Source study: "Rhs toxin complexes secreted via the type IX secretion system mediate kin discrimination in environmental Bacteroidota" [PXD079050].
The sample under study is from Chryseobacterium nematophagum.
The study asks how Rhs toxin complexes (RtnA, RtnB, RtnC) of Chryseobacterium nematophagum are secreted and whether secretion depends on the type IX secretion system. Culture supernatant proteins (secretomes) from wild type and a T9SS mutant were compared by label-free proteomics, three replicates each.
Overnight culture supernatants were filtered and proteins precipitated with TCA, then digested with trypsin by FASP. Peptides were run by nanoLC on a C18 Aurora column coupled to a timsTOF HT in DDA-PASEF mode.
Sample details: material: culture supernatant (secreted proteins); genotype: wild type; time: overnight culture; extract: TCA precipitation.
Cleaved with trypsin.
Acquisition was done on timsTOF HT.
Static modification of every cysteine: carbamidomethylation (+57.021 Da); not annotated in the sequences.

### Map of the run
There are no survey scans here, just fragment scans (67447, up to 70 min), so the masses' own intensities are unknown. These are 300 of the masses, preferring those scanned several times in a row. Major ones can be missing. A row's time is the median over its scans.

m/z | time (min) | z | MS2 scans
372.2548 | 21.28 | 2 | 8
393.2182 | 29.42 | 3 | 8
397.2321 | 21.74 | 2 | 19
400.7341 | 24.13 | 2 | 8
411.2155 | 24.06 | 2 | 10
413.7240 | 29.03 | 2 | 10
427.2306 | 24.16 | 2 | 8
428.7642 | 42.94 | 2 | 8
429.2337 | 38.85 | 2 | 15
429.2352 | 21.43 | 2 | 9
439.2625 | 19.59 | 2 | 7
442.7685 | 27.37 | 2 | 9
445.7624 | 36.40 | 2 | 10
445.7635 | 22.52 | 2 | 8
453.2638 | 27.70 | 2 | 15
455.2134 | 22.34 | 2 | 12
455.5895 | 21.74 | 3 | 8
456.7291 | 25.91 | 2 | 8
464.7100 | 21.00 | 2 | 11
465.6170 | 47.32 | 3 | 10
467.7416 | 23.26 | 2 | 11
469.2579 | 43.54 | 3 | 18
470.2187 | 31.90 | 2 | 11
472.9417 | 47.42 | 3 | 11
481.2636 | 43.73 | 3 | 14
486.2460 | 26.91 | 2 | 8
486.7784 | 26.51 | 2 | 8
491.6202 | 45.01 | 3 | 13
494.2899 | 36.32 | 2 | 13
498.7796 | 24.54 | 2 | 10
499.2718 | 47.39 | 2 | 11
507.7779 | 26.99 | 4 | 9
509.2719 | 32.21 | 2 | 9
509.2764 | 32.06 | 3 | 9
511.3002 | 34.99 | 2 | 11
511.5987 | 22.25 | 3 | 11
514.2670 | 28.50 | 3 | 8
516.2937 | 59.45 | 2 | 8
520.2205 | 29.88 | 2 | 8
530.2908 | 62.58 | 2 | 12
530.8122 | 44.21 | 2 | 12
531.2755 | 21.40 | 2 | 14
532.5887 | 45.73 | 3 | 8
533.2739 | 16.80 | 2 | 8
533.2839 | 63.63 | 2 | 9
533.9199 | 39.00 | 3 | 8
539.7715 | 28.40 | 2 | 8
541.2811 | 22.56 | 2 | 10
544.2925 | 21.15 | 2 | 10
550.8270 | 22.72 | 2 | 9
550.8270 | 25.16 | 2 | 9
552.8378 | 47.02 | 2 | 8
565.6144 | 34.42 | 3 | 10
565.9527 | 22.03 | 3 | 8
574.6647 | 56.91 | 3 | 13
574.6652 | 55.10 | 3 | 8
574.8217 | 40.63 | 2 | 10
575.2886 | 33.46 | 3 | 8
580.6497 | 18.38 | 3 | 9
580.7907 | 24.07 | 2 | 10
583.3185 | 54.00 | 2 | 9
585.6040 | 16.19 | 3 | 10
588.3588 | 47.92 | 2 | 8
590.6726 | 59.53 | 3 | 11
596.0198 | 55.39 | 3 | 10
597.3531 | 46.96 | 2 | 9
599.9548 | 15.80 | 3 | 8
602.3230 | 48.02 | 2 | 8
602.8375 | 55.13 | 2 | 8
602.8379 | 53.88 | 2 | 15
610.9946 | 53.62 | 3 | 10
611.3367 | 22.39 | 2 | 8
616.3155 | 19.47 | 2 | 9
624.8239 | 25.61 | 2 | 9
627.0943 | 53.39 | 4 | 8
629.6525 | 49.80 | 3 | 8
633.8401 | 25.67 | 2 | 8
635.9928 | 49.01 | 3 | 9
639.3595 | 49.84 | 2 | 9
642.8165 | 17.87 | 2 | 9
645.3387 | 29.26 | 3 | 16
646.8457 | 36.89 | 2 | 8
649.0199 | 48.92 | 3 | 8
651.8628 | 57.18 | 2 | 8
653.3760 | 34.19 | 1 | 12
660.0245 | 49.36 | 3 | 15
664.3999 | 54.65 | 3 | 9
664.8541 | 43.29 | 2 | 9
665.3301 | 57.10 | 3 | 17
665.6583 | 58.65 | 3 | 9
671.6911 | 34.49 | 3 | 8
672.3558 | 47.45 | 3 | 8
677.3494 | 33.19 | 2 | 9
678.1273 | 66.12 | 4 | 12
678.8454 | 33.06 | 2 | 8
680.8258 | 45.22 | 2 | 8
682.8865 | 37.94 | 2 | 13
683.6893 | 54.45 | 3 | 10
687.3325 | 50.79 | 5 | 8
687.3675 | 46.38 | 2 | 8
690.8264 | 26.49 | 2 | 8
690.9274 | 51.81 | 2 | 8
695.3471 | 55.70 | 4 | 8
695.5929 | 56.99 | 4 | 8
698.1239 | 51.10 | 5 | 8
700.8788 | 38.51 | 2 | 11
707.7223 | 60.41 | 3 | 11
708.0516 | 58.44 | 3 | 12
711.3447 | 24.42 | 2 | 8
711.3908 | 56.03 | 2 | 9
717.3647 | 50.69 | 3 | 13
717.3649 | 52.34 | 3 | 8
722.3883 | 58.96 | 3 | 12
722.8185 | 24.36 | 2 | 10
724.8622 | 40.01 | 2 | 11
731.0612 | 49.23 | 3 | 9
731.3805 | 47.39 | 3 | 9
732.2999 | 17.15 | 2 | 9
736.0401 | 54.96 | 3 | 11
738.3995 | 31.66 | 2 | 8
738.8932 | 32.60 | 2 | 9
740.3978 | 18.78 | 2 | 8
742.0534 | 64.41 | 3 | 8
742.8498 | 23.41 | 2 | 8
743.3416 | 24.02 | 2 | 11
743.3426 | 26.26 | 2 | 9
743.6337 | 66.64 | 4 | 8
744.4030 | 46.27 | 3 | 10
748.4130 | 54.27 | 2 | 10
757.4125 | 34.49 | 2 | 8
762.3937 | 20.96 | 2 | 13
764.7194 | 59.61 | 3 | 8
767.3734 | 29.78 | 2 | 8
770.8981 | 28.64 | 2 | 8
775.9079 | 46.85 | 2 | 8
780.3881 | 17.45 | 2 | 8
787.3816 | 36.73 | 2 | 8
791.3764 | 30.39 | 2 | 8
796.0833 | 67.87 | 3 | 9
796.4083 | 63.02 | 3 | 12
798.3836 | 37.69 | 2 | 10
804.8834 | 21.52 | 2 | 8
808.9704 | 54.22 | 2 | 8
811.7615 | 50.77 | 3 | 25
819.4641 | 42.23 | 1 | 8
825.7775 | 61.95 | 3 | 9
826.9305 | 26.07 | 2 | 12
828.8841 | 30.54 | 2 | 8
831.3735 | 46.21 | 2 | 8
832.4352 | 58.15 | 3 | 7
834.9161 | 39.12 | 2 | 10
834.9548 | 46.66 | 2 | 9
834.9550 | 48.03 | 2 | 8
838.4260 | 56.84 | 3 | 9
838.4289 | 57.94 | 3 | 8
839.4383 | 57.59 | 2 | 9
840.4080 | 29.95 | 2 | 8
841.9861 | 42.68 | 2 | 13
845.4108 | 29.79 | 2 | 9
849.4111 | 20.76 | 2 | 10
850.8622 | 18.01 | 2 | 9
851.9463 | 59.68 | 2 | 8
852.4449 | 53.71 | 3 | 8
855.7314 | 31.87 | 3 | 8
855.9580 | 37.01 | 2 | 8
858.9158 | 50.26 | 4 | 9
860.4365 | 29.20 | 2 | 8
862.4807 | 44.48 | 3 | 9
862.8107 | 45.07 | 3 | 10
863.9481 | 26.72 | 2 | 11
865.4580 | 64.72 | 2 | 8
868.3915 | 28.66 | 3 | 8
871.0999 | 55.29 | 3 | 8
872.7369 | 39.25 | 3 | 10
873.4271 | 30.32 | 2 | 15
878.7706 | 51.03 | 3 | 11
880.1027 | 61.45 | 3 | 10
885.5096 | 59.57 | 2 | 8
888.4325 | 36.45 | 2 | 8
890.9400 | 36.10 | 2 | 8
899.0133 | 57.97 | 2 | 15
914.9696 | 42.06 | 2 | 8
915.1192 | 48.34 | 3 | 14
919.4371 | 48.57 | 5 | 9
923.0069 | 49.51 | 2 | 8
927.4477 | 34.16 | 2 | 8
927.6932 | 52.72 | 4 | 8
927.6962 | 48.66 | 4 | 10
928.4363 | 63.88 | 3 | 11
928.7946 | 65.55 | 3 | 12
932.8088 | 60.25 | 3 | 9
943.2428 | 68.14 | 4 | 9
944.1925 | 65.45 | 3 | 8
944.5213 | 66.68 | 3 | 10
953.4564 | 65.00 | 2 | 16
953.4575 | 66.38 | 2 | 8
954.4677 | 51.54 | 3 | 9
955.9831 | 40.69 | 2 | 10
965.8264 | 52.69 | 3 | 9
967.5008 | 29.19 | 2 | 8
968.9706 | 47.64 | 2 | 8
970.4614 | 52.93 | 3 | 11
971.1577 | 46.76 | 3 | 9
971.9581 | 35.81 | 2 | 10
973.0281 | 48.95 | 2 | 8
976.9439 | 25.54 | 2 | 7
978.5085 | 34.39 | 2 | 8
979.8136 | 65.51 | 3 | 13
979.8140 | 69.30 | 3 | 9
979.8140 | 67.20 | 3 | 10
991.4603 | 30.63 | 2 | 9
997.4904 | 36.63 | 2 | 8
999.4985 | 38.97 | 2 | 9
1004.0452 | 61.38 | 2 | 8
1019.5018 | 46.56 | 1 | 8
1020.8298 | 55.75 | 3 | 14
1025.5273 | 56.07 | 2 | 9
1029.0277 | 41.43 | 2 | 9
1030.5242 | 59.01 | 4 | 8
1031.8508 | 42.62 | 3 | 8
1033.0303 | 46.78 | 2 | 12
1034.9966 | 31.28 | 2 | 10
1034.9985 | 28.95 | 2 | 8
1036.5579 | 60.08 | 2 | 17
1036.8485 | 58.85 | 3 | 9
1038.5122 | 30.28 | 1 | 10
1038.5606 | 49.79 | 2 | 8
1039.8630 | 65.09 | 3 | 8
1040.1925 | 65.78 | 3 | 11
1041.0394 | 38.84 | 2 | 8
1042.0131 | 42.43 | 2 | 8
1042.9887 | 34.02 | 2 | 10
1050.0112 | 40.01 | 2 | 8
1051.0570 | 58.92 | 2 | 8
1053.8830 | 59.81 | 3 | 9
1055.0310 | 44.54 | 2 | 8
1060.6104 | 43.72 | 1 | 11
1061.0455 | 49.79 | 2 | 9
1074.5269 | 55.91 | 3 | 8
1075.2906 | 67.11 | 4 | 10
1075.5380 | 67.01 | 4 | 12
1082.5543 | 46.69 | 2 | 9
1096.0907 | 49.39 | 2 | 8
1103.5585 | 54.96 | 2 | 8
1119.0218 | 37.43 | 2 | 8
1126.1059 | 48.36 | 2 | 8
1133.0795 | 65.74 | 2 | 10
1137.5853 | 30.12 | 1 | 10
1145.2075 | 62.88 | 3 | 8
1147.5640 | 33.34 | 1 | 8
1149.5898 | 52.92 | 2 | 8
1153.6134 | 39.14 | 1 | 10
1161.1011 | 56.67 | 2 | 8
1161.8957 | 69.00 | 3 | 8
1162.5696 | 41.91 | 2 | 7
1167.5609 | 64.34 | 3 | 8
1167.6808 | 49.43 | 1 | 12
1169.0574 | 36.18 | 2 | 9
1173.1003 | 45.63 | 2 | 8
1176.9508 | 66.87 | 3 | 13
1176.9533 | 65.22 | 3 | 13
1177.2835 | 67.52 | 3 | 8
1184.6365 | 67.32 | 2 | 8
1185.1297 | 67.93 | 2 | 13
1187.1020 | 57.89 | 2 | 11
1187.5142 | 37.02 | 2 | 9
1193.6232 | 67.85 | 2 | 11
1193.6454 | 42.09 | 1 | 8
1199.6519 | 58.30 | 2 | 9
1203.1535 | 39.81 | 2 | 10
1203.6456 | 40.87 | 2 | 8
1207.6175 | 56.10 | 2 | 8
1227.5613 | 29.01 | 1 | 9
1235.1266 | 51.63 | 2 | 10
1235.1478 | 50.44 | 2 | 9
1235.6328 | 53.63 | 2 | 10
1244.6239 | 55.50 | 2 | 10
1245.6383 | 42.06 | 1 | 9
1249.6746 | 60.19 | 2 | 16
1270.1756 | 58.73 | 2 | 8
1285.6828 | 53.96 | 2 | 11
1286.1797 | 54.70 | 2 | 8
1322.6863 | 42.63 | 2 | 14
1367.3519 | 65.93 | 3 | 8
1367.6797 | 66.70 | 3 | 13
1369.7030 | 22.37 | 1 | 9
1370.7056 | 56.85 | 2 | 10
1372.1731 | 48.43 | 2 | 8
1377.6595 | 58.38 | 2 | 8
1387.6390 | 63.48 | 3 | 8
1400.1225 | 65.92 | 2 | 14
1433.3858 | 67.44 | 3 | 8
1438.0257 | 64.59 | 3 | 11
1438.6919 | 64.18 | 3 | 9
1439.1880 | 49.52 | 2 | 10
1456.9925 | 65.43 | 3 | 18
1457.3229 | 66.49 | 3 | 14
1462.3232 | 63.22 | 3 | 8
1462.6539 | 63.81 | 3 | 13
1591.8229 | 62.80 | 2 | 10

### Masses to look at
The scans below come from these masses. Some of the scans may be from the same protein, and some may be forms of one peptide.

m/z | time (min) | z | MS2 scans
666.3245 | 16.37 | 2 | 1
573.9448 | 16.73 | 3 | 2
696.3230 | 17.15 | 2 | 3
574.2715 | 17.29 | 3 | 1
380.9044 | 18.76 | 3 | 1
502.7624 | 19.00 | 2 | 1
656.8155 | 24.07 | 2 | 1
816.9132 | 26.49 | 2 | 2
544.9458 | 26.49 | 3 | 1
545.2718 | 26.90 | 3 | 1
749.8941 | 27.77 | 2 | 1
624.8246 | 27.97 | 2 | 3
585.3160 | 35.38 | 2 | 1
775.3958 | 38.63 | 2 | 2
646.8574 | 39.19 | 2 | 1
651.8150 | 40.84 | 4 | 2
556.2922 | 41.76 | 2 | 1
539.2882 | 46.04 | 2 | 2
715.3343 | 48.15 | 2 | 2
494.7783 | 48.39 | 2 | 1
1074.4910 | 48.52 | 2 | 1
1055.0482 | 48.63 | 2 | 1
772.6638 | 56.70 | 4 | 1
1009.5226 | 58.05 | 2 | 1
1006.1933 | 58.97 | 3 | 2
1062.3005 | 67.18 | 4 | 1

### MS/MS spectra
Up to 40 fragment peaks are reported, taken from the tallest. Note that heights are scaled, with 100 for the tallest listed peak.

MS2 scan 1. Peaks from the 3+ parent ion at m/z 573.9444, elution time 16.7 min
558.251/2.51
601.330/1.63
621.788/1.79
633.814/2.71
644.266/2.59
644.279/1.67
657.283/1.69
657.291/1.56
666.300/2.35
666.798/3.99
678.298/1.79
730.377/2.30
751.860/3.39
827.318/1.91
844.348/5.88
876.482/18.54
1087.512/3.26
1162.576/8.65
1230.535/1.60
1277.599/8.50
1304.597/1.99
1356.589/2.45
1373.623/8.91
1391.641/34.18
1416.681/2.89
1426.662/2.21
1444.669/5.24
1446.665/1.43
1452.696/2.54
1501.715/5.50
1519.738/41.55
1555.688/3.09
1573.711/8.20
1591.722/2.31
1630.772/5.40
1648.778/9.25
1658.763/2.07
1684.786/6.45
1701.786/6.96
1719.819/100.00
Proposed sequence: AEKNDGNDTRETIEK
Certainty: almost certain, 99%
Fragment matches: 876.482: y7 | 1162.576: y10 | 1277.599: y11 | 1391.641: y12 | 1519.738: y13 | 1648.778: y14 | 558.251: b5 | 844.348: b8 | 1230.535: b11 | 666.300: b12(2+) | 1444.669: b13 | 1573.711: b14 | 1373.623: y12-18 | 1501.715: y13-18 | 751.860: y13-17(2+) | 1630.772: y14-18 | 827.318: b8-17 | 657.291: b12-18(2+) | 1426.662: b13-18 | 1555.688: b14-18 | 1416.681: a13 | 1719.819: p

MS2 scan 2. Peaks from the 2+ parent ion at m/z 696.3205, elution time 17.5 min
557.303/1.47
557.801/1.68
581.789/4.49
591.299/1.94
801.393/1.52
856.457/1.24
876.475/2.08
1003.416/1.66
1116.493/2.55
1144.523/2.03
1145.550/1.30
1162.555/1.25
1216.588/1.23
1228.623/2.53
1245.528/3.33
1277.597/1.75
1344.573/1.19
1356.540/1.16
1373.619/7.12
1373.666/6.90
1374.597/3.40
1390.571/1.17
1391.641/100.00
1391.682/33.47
Relative to scan 1, this peptide measures about 328.18 Da lighter. Recurring here: scan 1's y7, y10 and y11. Shifted by that mass: that scan's b13 to 1116.493 (b10 here), b14 to 1245.528 (b11 here).
Proposed sequence: NDGNDTRETIEK
Certainty: highly likely, 90%
Fragment matches: 876.475: y7 | 1162.555: y10 | 581.789: y10(2+) | 1277.597: y11 | 1003.416: b9 | 1116.493: b10 | 1245.528: b11 | 1145.550: y10-17 | 1391.641: p

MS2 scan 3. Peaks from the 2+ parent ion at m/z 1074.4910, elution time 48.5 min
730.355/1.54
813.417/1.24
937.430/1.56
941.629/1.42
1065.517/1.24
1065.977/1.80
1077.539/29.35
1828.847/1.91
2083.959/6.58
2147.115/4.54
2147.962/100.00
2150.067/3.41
Proposed sequence: GFDGFYHLM(+15.99)DLTSDVSEAK
Certainty: about even, 60%
Fragment matches: 1828.847: y16 | 937.430: b8 | 1065.977: p-17(2+) | 2147.962: p

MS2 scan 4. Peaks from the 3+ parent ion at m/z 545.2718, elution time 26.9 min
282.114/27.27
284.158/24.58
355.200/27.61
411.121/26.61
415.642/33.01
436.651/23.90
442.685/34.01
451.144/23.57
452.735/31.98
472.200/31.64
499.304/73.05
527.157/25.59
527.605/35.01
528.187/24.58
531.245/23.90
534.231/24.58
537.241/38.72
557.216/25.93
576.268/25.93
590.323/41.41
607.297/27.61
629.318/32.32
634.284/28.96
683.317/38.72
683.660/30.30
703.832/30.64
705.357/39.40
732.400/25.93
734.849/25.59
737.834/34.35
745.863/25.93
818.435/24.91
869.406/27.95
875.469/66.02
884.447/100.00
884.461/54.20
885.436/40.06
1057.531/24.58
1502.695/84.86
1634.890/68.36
Proposed sequence: IQSISDN(+0.98)GLDAESKR
Certainty: about even, 40%
Lower-ranked matches: IQ(+0.98)SISDNGLDAESKR (less likely, 25%)
The peaks do not settle the modification site.
Fragment matches, taking the likeliest candidate: 590.323: y5 | 705.357: y6 | 818.435: y7 | 875.469: y8 | 1502.695: y14-18

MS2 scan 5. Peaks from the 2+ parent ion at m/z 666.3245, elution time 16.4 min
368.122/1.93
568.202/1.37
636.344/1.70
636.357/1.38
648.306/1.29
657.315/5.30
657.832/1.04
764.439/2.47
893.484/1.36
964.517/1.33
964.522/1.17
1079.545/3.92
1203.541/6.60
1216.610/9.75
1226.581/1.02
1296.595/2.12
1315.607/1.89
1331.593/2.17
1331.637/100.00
Proposed sequence: DHDAEKFEGRK
Certainty: almost certain, 99%
Fragment matches: 636.344: y5 | 764.439: y6 | 893.484: y7 | 964.522: y8 | 1079.545: y9 | 1216.610: y10 | 368.122: b3 | 568.202: b5 | 657.315: p-18(2+) | 1331.637: p

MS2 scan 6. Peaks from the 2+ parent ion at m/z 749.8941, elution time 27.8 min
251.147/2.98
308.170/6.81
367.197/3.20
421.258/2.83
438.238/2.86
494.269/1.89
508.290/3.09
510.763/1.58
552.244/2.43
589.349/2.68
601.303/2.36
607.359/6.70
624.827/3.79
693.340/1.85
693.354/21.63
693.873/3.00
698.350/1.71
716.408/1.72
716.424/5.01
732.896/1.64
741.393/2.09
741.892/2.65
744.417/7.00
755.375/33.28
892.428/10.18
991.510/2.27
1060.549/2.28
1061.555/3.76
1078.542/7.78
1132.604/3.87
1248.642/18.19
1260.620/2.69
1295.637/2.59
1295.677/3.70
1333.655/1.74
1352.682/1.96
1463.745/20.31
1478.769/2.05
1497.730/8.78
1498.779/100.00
Proposed sequence: IHGLSVHPGYAYGK
Certainty: almost certain, 99%
Fragment matches: 367.197: y3 | 438.238: y4 | 601.303: y5 | 755.375: y7 | 892.428: y8 | 991.510: y9 | 1078.542: y10 | 1248.642: y12 | 624.827: y12(2+) | 693.354: y13(2+) | 251.147: b2 | 308.170: b3 | 421.258: b4 | 508.290: b5 | 607.359: b6 | 744.417: b7 | 1061.555: b10 | 1132.604: b11 | 1295.637: b12 | 1352.682: b13 | 589.349: b6-18 | 716.424: a7 | 741.393: p-17(2+) | 1498.779: p | 552.244: PGYAY internal | 741.892: p-17(2+)+i

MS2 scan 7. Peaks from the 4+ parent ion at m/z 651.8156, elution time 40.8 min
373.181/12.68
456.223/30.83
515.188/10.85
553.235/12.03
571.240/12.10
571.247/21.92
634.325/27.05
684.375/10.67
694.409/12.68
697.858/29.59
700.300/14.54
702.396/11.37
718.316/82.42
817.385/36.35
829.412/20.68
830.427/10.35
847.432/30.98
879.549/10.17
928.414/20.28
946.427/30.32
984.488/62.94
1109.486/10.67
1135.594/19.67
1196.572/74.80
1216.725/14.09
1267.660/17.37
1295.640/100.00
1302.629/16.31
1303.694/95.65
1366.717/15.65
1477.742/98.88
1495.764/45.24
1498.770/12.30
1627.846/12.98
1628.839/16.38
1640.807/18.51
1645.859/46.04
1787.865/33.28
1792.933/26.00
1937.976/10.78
Proposed sequence: RTDLPTYHPDVVTYEVFDHDGK
Certainty: almost certain, 99%
Fragment matches: 456.223: y4 | 571.247: y5 | 718.316: y6 | 817.385: y7 | 946.427: y8 | 1109.486: y9 | 373.181: b3 | 684.375: b6 | 847.432: b7 | 984.488: b8 | 1196.572: b10 | 1295.640: b11 | 697.858: b12(2+) | 1495.764: b13 | 1787.865: b15 | 553.235: y5-18 | 700.300: y6-18 | 928.414: y8-18 | 829.412: b7-18 | 1477.742: b13-18 | 1640.807: b14-18 | 1302.629: p(2+) | 515.188: FDHD internal

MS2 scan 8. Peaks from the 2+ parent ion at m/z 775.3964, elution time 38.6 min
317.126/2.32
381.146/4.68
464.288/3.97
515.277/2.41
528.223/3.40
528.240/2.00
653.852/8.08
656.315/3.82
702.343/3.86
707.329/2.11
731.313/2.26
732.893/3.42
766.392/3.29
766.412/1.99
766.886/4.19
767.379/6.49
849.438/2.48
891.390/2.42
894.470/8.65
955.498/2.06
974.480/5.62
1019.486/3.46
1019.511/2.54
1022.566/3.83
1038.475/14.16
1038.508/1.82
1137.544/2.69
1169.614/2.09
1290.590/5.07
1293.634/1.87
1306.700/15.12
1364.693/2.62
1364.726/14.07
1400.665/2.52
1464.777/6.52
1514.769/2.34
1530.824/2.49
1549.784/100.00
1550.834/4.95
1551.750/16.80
Proposed sequence: NEHFKPAFDFGLK
Certainty: almost certain, 99%
Fragment matches: 464.288: y4 | 894.470: y8 | 1022.566: y9 | 1306.700: y11 | 653.852: y11(2+) | 381.146: b3 | 528.223: b4 | 656.315: b5 | 1290.590: b11 | 702.343: b12(2+) | 766.392: p-18(2+) | 766.886: p-17(2+) | 1549.784: p

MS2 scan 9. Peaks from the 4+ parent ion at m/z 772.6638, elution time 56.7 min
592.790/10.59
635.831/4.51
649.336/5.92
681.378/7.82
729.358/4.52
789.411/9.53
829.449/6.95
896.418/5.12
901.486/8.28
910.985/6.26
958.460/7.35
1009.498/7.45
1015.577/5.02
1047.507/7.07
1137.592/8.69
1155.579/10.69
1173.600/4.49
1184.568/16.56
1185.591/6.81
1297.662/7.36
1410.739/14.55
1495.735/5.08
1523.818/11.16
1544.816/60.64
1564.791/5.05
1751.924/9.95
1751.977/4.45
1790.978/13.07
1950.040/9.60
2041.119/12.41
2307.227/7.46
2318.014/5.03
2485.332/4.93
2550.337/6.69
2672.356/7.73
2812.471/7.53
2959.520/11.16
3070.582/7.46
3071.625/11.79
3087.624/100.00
Proposed sequence: KFAQESGLADHIILLDAQKLDENFFPK
Certainty: almost certain, 99%
Fragment matches: 896.418: y7 | 1009.498: y8 | 1137.592: y9 | 1564.791: y13 | 1790.978: y15 | 2041.119: y17 | 2812.471: y25 | 2959.520: y26 | 1047.507: b10 | 1184.568: b11 | 592.790: b11(2+) | 1297.662: b12 | 649.336: b12(2+) | 1410.739: b13 | 1523.818: b14 | 1751.924: b16 | 2307.227: b21 | 2550.337: b23 | 3087.624: p

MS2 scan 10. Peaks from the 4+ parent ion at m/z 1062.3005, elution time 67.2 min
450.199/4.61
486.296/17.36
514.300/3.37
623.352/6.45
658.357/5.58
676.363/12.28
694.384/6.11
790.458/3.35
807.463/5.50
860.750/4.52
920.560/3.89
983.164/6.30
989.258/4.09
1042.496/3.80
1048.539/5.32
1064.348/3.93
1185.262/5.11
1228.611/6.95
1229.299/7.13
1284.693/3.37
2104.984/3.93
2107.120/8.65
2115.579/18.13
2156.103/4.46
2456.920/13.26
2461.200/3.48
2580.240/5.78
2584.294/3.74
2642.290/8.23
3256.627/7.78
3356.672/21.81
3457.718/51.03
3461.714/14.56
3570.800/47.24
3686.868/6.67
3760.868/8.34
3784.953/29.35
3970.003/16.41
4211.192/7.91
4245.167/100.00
Proposed sequence: YIGQTLITTDGNTLLGADDKAGCAEIVTAAEYLIAHPEIK
Certainty: highly likely, 90%
Fragment matches: 486.296: y4 | 623.352: y5 | 694.384: y6 | 807.463: y7 | 920.560: y8 | 2156.103: y20 | 2642.290: y25 | 3356.672: y32 | 3457.718: y33 | 3570.800: y34 | 1228.611: y35(3+) | 3784.953: y36 | 3970.003: y38 | 676.363: b6 | 3760.868: b36 | 790.458: y7-17 | 658.357: b6-18

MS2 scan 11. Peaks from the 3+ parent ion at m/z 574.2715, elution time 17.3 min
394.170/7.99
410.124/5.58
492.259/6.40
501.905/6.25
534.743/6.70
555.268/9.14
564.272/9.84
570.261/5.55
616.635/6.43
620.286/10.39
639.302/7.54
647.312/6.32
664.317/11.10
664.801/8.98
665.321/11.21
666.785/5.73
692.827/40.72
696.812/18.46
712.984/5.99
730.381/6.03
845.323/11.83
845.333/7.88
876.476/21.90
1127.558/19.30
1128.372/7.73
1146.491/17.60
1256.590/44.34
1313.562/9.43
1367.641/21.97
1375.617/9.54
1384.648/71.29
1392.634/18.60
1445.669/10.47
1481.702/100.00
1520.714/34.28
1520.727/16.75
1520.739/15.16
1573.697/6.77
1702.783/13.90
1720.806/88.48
Against scan 1, this peptide measures about 0.98 Da heavier. Recurring here: scan 1's y7. Moved by the same mass, divided by the ion's charge: scan 1's b8 to 845.323, b12(2+) to 666.785, y12 to 1392.634, y13 to 1520.714.
Proposed sequence: AEKN(+0.98)DGNDTRETIEK
Certainty: highly likely, 85%
Fragment matches: 876.476: y7 | 639.302: y11(2+) | 1392.634: y12 | 696.812: y12(2+) | 1520.714: y13 | 845.323: b8 | 666.785: b12(2+)

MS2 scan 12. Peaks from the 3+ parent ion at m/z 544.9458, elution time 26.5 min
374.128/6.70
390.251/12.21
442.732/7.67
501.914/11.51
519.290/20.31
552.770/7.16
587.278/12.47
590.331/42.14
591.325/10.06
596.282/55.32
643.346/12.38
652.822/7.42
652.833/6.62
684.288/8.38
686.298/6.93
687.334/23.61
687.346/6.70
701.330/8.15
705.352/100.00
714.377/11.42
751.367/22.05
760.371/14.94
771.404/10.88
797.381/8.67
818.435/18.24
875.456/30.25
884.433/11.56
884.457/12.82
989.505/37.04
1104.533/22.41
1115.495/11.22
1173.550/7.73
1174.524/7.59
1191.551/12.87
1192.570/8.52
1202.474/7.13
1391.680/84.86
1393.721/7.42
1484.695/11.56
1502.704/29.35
Proposed sequence: IQSISDNGLDAESKR
Certainty: almost certain, 99%
Fragment matches: 390.251: y3 | 519.290: y4 | 590.331: y5 | 705.352: y6 | 818.435: y7 | 875.456: y8 | 989.505: y9 | 1104.533: y10 | 552.770: y10(2+) | 1191.551: y11 | 596.282: y11(2+) | 652.822: y12(2+) | 1391.680: y13 | 760.371: y14(2+) | 687.346: y6-18 | 1173.550: y11-18 | 1174.524: y11-17 | 587.278: y11-18(2+) | 687.334: y13-18(2+) | 1502.704: y14-17 | 751.367: y14-18(2+) | 797.381: b8-18 | 374.128: SDNG internal

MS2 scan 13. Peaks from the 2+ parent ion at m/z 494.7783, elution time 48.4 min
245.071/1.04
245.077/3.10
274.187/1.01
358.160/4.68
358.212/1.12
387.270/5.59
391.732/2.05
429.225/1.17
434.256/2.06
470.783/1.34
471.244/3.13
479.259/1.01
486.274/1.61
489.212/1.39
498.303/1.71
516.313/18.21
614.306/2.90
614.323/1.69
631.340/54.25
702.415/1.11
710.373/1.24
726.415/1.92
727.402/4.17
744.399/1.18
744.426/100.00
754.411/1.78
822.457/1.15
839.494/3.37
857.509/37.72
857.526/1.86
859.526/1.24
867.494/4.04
Proposed sequence: MLLDELVR
Certainty: almost certain, 99%
Fragment matches: 274.187: y2 | 387.270: y3 | 516.313: y4 | 631.340: y5 | 744.426: y6 | 857.509: y7 | 358.212: b3 | 498.303: y4-18 | 614.306: y5-17 | 726.415: y6-18 | 727.402: y6-17 | 839.494: y7-18 | 245.077: DE internal | 358.160: LDE internal | 471.244: LLDE internal

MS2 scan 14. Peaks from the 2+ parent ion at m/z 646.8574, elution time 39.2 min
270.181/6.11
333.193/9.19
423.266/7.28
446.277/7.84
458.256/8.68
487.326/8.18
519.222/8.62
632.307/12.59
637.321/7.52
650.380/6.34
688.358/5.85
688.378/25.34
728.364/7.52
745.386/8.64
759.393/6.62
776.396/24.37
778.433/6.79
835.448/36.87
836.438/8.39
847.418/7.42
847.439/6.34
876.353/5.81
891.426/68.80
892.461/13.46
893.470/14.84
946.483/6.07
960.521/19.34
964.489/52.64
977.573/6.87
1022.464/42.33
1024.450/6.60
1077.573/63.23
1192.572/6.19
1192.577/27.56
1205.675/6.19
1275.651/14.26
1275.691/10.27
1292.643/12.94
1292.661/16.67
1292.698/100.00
Proposed sequence: SKIEFNQLWK
Certainty: almost certain, 99%
Fragment matches: 333.193: y2 | 446.277: y3 | 688.378: y5 | 835.448: y6 | 964.489: y7 | 1077.573: y8 | 1205.675: y9 | 458.256: b4 | 847.439: b7 | 960.521: b8 | 946.483: y7-18 | 1292.698: p | 519.222: EFNQ internal

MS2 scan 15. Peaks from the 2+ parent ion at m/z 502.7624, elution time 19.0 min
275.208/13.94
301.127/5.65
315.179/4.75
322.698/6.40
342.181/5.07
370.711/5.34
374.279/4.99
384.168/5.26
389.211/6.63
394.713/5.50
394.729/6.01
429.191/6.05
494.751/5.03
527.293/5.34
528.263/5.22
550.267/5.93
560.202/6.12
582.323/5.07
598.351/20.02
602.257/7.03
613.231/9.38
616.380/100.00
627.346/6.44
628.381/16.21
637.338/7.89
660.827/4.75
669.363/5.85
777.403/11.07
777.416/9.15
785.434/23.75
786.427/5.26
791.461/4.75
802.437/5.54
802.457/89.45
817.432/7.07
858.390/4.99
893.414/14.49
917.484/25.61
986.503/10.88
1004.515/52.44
Proposed sequence: SDWNGAVKK
Certainty: almost certain, 99%
Fragment matches: 275.208: y2 | 374.279: y3 | 616.380: y6 | 802.457: y7 | 917.484: y8 | 785.434: y7-17 | 613.231: b6-18 | 1004.515: p | 429.191: WNGA internal

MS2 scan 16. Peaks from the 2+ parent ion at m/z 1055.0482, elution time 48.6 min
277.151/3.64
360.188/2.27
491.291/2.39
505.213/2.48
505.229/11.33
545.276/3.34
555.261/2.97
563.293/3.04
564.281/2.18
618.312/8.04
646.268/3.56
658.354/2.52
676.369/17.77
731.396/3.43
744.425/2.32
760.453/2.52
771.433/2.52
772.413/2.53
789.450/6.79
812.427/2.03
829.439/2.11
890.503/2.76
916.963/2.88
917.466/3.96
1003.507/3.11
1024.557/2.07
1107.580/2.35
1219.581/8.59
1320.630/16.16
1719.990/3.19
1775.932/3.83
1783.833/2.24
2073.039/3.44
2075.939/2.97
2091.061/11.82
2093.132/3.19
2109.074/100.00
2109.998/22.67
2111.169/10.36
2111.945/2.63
Against scan 10, this peptide measures about 2137.09 Da lighter. The peaks in common include that scan's b6. Shifted by that mass: that scan's y32 to 1219.581 (y12 here), y33 to 1320.630 (y13 here).
Proposed sequence: YIGQTLITTDGNTLLGADDK
Certainty: almost certain, 99%
Fragment matches: 505.229: y5 | 618.312: y6 | 731.396: y7 | 1003.507: y10 | 1219.581: y12 | 1320.630: y13 | 1775.932: y17 | 916.963: y18(2+) | 277.151: b2 | 563.293: b5 | 676.369: b6 | 789.450: b7 | 890.503: b8 | 545.276: b5-18 | 658.354: b6-18 | 771.433: b7-18 | 2109.074: p | 917.466: y18(2+)+i

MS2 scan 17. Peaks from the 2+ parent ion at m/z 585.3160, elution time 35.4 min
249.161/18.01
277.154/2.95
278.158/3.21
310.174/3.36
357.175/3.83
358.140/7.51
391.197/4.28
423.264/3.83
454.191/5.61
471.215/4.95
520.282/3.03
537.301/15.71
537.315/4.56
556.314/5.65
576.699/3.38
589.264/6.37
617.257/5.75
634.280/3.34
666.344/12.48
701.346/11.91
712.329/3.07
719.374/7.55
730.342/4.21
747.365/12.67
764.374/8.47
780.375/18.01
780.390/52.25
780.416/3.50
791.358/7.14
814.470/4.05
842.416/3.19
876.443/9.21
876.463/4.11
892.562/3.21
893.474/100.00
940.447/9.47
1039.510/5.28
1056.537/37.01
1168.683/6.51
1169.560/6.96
Proposed sequence: IYLNENLYK
Certainty: almost certain, 99%
Fragment matches: 310.174: y2 | 423.264: y3 | 537.301: y4 | 666.344: y5 | 780.390: y6 | 893.474: y7 | 1056.537: y8 | 277.154: b2 | 747.365: b6 | 520.282: y4-17 | 876.443: y7-17 | 1039.510: y8-17 | 730.342: b6-17 | 249.161: a2 | 719.374: a6 | 357.175: LNE internal | 391.197: YLN internal

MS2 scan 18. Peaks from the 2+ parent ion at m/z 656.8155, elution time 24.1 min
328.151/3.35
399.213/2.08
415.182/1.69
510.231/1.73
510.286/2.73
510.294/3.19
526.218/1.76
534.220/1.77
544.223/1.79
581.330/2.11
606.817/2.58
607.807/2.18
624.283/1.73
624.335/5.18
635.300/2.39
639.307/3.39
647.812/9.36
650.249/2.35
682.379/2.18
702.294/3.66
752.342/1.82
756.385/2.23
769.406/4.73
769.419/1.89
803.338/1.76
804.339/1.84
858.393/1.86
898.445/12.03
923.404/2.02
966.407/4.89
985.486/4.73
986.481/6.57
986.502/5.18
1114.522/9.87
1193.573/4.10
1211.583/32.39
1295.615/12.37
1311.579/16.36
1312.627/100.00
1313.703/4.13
Proposed sequence: TPESESTAYISK
Certainty: almost certain, 99%
Fragment matches: 510.294: y4 | 581.330: y5 | 682.379: y6 | 769.406: y7 | 898.445: y8 | 985.486: y9 | 1114.522: y10 | 1211.583: y11 | 328.151: b3 | 415.182: b4 | 544.223: b5 | 803.338: b8 | 966.407: b9 | 1193.573: y11-18 | 526.218: b5-18 | 647.812: p-18(2+) | 1312.627: p

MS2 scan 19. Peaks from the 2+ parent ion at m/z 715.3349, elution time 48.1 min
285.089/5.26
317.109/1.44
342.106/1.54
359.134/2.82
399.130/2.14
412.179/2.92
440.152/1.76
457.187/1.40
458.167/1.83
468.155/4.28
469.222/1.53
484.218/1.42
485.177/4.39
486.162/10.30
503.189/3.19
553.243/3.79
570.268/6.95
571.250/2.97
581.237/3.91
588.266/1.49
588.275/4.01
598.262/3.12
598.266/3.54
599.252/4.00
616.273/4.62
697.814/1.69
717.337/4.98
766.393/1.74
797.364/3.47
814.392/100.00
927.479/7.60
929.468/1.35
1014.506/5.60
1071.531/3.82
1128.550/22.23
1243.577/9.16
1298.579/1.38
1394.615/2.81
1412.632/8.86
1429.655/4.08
Proposed sequence: WDGGSIPFTYMR
Certainty: almost certain, 99%
Fragment matches: 469.222: y3 | 570.268: y4 | 717.337: y5 | 814.392: y6 | 927.479: y7 | 1014.506: y8 | 1071.531: y9 | 1128.550: y10 | 1243.577: y11 | 359.134: b3 | 503.189: b5 | 616.273: b6 | 553.243: y4-17 | 797.364: y6-17 | 485.177: b5-18 | 598.262: b6-18 | 588.275: a6 | 1429.655: p | 317.109: DGGS internal

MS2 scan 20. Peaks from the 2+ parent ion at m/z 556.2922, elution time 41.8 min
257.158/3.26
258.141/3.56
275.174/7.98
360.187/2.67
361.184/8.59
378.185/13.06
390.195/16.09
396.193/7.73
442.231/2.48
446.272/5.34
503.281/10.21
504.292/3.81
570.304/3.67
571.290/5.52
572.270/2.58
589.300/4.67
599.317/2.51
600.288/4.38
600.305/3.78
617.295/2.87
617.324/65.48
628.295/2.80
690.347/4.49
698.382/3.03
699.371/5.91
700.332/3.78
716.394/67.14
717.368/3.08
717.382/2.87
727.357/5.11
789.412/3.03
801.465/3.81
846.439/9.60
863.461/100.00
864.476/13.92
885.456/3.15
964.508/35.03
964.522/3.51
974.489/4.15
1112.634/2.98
Proposed sequence: FTFVNLDQK
Certainty: almost certain, 99%
Fragment matches: 275.174: y2 | 390.195: y3 | 503.281: y4 | 617.324: y5 | 716.394: y6 | 863.461: y7 | 964.508: y8 | 396.193: b3 | 258.141: y2-17 | 599.317: y5-18 | 600.305: y5-17 | 698.382: y6-18 | 699.371: y6-17 | 846.439: y7-17 | 378.185: b3-18 | 361.184: FVN internal | 442.231: VNLD internal

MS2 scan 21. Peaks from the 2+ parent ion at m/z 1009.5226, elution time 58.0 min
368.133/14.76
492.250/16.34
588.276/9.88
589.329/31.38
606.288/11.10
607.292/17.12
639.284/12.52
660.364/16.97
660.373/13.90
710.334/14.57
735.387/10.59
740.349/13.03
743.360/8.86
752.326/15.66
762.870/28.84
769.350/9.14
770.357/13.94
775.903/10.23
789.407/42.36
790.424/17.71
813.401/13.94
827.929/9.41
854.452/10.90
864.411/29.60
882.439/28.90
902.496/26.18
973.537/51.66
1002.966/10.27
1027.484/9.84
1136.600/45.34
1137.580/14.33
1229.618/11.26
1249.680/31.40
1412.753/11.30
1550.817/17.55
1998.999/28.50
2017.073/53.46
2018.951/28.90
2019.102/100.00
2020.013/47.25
Proposed sequence: YSLQNYLYAIEASNIAGK
Certainty: almost certain, 99%
Fragment matches: 589.329: y6 | 660.364: y7 | 789.407: y8 | 902.496: y9 | 973.537: y10 | 1136.600: y11 | 1249.680: y12 | 1412.753: y13 | 827.929: y15(2+) | 492.250: b4 | 606.288: b5 | 769.350: b6 | 882.439: b7 | 1229.618: b10 | 588.276: b5-18 | 752.326: b6-17 | 864.411: b7-18 | 1027.484: b8-18

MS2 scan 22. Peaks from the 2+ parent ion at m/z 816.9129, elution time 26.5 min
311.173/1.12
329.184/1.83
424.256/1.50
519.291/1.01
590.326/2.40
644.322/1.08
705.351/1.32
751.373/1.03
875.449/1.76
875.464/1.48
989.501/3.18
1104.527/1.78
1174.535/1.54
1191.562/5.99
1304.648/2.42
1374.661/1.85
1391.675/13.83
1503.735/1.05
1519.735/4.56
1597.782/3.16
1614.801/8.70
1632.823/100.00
Same neutral mass as scan 12, in a different charge state and at about the same time. Recurring here: that scan's y4, y5, y6, y8, y9, y10, y11 and y13.
Proposed sequence: IQSISDNGLDAESKR
Certainty: almost certain, 99%
Fragment matches: 519.291: y4 | 590.326: y5 | 705.351: y6 | 875.464: y8 | 989.501: y9 | 1104.527: y10 | 1191.562: y11 | 1304.648: y12 | 1391.675: y13 | 1519.735: y14 | 329.184: b3 | 644.322: b6 | 1174.535: y11-17 | 1374.661: y13-17 | 751.373: y14-18(2+) | 311.173: b3-18 | 424.256: b4-18 | 1632.823: p

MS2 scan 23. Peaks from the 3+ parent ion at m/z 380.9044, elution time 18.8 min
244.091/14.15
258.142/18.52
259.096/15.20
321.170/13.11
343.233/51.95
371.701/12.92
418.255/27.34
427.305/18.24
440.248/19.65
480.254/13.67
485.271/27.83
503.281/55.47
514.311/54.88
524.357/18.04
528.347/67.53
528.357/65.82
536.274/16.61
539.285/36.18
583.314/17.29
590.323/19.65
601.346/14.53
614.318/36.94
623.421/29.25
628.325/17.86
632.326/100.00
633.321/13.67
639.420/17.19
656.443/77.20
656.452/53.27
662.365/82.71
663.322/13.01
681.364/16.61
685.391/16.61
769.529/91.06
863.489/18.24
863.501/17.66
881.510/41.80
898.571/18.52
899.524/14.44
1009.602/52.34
Proposed sequence: IEELKGKPVK
Certainty: almost certain, 99%
Fragment matches: 343.233: y3 | 528.347: y5 | 656.443: y6 | 769.529: y7 | 898.571: y8 | 514.311: y9(2+) | 639.420: y6-17 | 1009.602: y9-18

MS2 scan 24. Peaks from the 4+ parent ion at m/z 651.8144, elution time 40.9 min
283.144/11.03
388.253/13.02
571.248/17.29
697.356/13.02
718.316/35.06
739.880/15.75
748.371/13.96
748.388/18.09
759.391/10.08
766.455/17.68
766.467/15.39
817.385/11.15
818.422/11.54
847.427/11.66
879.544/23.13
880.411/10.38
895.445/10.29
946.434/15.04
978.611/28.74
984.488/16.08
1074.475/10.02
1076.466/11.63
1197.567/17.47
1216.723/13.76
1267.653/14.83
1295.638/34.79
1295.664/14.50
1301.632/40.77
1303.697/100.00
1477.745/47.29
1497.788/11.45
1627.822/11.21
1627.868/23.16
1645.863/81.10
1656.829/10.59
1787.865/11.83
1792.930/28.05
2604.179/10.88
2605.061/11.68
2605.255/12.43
The same precursor as scan 7 and at about the same time. Recurring here: that scan's b7, b8, b11, b15, y5, y6, y7 and y8.
Proposed sequence: RTDLPTYHPDVVTYEVFDHDGK
Certainty: highly likely, 90%
Fragment matches: 571.248: y5 | 718.316: y6 | 817.385: y7 | 946.434: y8 | 847.427: b7 | 984.488: b8 | 1295.638: b11 | 748.388: b13(2+) | 1787.865: b15 | 1477.745: b13-18

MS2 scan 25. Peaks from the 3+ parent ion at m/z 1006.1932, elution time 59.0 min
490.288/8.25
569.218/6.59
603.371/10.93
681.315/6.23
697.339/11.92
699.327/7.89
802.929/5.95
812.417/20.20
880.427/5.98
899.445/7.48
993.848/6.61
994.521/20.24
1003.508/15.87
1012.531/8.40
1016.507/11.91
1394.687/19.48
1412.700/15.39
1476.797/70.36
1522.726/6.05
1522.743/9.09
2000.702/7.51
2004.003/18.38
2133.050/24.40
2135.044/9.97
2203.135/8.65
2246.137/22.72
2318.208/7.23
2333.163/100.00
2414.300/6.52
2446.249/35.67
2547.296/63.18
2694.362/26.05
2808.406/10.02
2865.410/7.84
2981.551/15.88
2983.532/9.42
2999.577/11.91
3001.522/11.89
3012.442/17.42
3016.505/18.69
Proposed sequence: QQEAEIISIANNTQPATFENTIITLEK
Certainty: highly likely, 90%
Fragment matches: 490.288: y4 | 603.371: y5 | 1476.797: y13 | 802.929: y14(2+) | 2318.208: y21 | 699.327: b6 | 812.417: b7 | 899.445: b8 | 1012.531: b9 | 1412.700: b13 | 2414.300: y22-17 | 569.218: b5-17 | 681.315: b6-18 | 994.521: b9-18 | 1394.687: b13-18 | 1522.743: b14-18

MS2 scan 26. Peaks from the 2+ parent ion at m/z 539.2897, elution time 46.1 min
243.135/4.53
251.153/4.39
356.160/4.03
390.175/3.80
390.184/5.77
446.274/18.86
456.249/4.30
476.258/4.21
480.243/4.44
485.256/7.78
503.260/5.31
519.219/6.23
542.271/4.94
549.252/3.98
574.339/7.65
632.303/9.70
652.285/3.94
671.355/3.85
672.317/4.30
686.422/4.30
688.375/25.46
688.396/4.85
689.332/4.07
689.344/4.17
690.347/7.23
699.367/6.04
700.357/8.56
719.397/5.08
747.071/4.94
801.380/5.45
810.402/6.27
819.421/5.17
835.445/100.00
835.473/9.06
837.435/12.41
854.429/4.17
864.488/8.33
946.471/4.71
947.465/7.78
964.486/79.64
Against scan 14, the neutral mass is about 215.14 Da lighter. Shared peaks include scan 14's y3, y5, y6 and y7. Moved by the same mass: that scan's b7 to 632.303 (b5 here).
Proposed sequence: IEFNQLWK
Certainty: almost certain, 99%
Fragment matches: 446.274: y3 | 574.339: y4 | 688.375: y5 | 835.445: y6 | 964.486: y7 | 243.135: b2 | 632.303: b5 | 671.355: y5-17 | 946.471: y7-18 | 947.465: y7-17 | 390.175: FNQ internal | 503.260: FNQL internal | 519.219: EFNQ internal | 542.271: NQLW internal

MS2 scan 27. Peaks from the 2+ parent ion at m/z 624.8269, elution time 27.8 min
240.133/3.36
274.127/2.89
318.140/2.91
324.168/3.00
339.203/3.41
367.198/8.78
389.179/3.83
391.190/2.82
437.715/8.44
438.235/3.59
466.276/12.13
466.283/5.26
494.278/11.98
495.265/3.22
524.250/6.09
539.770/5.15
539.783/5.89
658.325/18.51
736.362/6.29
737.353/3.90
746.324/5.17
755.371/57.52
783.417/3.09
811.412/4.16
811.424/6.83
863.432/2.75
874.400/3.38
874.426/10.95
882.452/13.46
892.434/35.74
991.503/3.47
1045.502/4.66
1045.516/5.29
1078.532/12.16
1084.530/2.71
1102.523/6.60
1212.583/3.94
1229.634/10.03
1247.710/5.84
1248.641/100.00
Relative to scan 6, the neutral mass is about 250.13 Da lighter. The peaks in common include that scan's y3, y4, y7, y8, y9 and y10. Moved by the same mass: scan 6's b7 to 494.278 (b5 here), b10 to 811.412 (b8 here), b11 to 882.452 (b9 here), b12 to 1045.516 (b10 here), b13 to 1102.523 (b11 here).
Proposed sequence: GLSVHPGYAYGK
Certainty: almost certain, 99%
Fragment matches: 367.198: y3 | 438.235: y4 | 658.325: y6 | 755.371: y7 | 892.434: y8 | 991.503: y9 | 1078.532: y10 | 539.770: y10(2+) | 494.278: b5 | 811.412: b8 | 882.452: b9 | 1045.516: b10 | 1102.523: b11 | 240.133: b3-18 | 339.203: b4-18 | 1084.530: b11-18 | 466.276: a5 | 783.417: a8 | 1248.641: p | 324.168: SVH internal

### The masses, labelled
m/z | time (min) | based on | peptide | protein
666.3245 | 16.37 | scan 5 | DHDAEKFEGRK | pepT
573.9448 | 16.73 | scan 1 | AEKNDGNDTRETIEK | Dipeptidyl carboxypeptidase (A0A3M7LCQ5)
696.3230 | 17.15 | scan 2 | NDGNDTRETIEK | Dipeptidyl carboxypeptidase (A0A3M7LCQ5)
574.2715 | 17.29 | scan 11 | AEKN(+0.98)DGNDTRETIEK | Dipeptidyl carboxypeptidase (A0A3M7LCQ5)
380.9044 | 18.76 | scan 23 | IEELKGKPVK | TlpA family protein disulfide reductase (A0A3M7LE22)
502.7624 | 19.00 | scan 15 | SDWNGAVKK | TlpA family protein disulfide reductase (A0A3M7LE22)
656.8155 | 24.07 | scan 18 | TPESESTAYISK | TlpA family protein disulfide reductase (A0A3M7LE22)
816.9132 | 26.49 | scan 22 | IQSISDNGLDAESKR | Dipeptidyl carboxypeptidase (A0A3M7LCQ5)
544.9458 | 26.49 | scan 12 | IQSISDNGLDAESKR | Dipeptidyl carboxypeptidase (A0A3M7LCQ5)
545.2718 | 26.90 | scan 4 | IQSISDN(+0.98)GLDAESKR (only a guess) | Dipeptidyl carboxypeptidase (A0A3M7LCQ5), if the peptide is right
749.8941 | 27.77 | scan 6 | IHGLSVHPGYAYGK | pepT
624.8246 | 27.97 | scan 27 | GLSVHPGYAYGK | pepT
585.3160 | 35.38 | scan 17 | IYLNENLYK | Dipeptidyl carboxypeptidase (A0A3M7LCQ5)
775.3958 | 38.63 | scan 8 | NEHFKPAFDFGLK | Dipeptidyl carboxypeptidase (A0A3M7LCQ5)
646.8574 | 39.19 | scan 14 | SKIEFNQLWK | pepT
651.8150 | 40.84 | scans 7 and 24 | RTDLPTYHPDVVTYEVFDHDGK | Dipeptidyl carboxypeptidase (A0A3M7LCQ5)
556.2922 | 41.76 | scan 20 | FTFVNLDQK | TlpA family protein disulfide reductase (A0A3M7LE22)
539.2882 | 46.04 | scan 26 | IEFNQLWK | pepT
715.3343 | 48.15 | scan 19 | WDGGSIPFTYMR | TlpA family protein disulfide reductase (A0A3M7LE22)
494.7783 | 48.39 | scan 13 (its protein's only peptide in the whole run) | MLLDELVR | N-acetyltransferase (A0A3M7TGI0) (rests on one peptide)
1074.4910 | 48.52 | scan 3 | GFDGFYHLM(+15.99)DLTSDVSEAK (uncertain) | pepT, if the peptide is right
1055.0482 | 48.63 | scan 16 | YIGQTLITTDGNTLLGADDK | pepT
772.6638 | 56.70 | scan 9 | KFAQESGLADHIILLDAQKLDENFFPK | TlpA family protein disulfide reductase (A0A3M7LE22)
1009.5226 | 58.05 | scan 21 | YSLQNYLYAIEASNIAGK | Uncharacterized protein (A0A3M7LDY3)
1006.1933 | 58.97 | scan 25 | QQEAEIISIANNTQPATFENTIITLEK | Dipeptidyl carboxypeptidase (A0A3M7LCQ5)
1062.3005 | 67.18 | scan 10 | YIGQTLITTDGNTLLGADDKAGCAEIVTAAEYLIAHPEIK | pepT

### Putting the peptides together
- Scans 1, 2, 7, 8, 11, 12, 17, 22, 24 and 25: 7 peptides of Dipeptidyl carboxypeptidase (D1632_05040, A0A3M7LCQ5). These scans cover residues 60-99, 141-149, 151-165, 281-295 and 416-437 of its 712 residues. Scan 4 may belong here too.
- Scans 5, 6, 10, 14, 16, 26 and 27: 7 peptides of Peptidase T (pepT, A0A3M7LH45). These scans cover residues 2-11, 135-174, 230-243 and 294-304 of its 415 residues. Scan 3 may belong here too.
- Scans 9, 15, 18, 19, 20 and 23: 6 peptides of TlpA family protein disulfide reductase (D1632_10460, A0A3M7LE22). These scans cover residues 38-49, 91-144 and 149-160 of its 186 residues.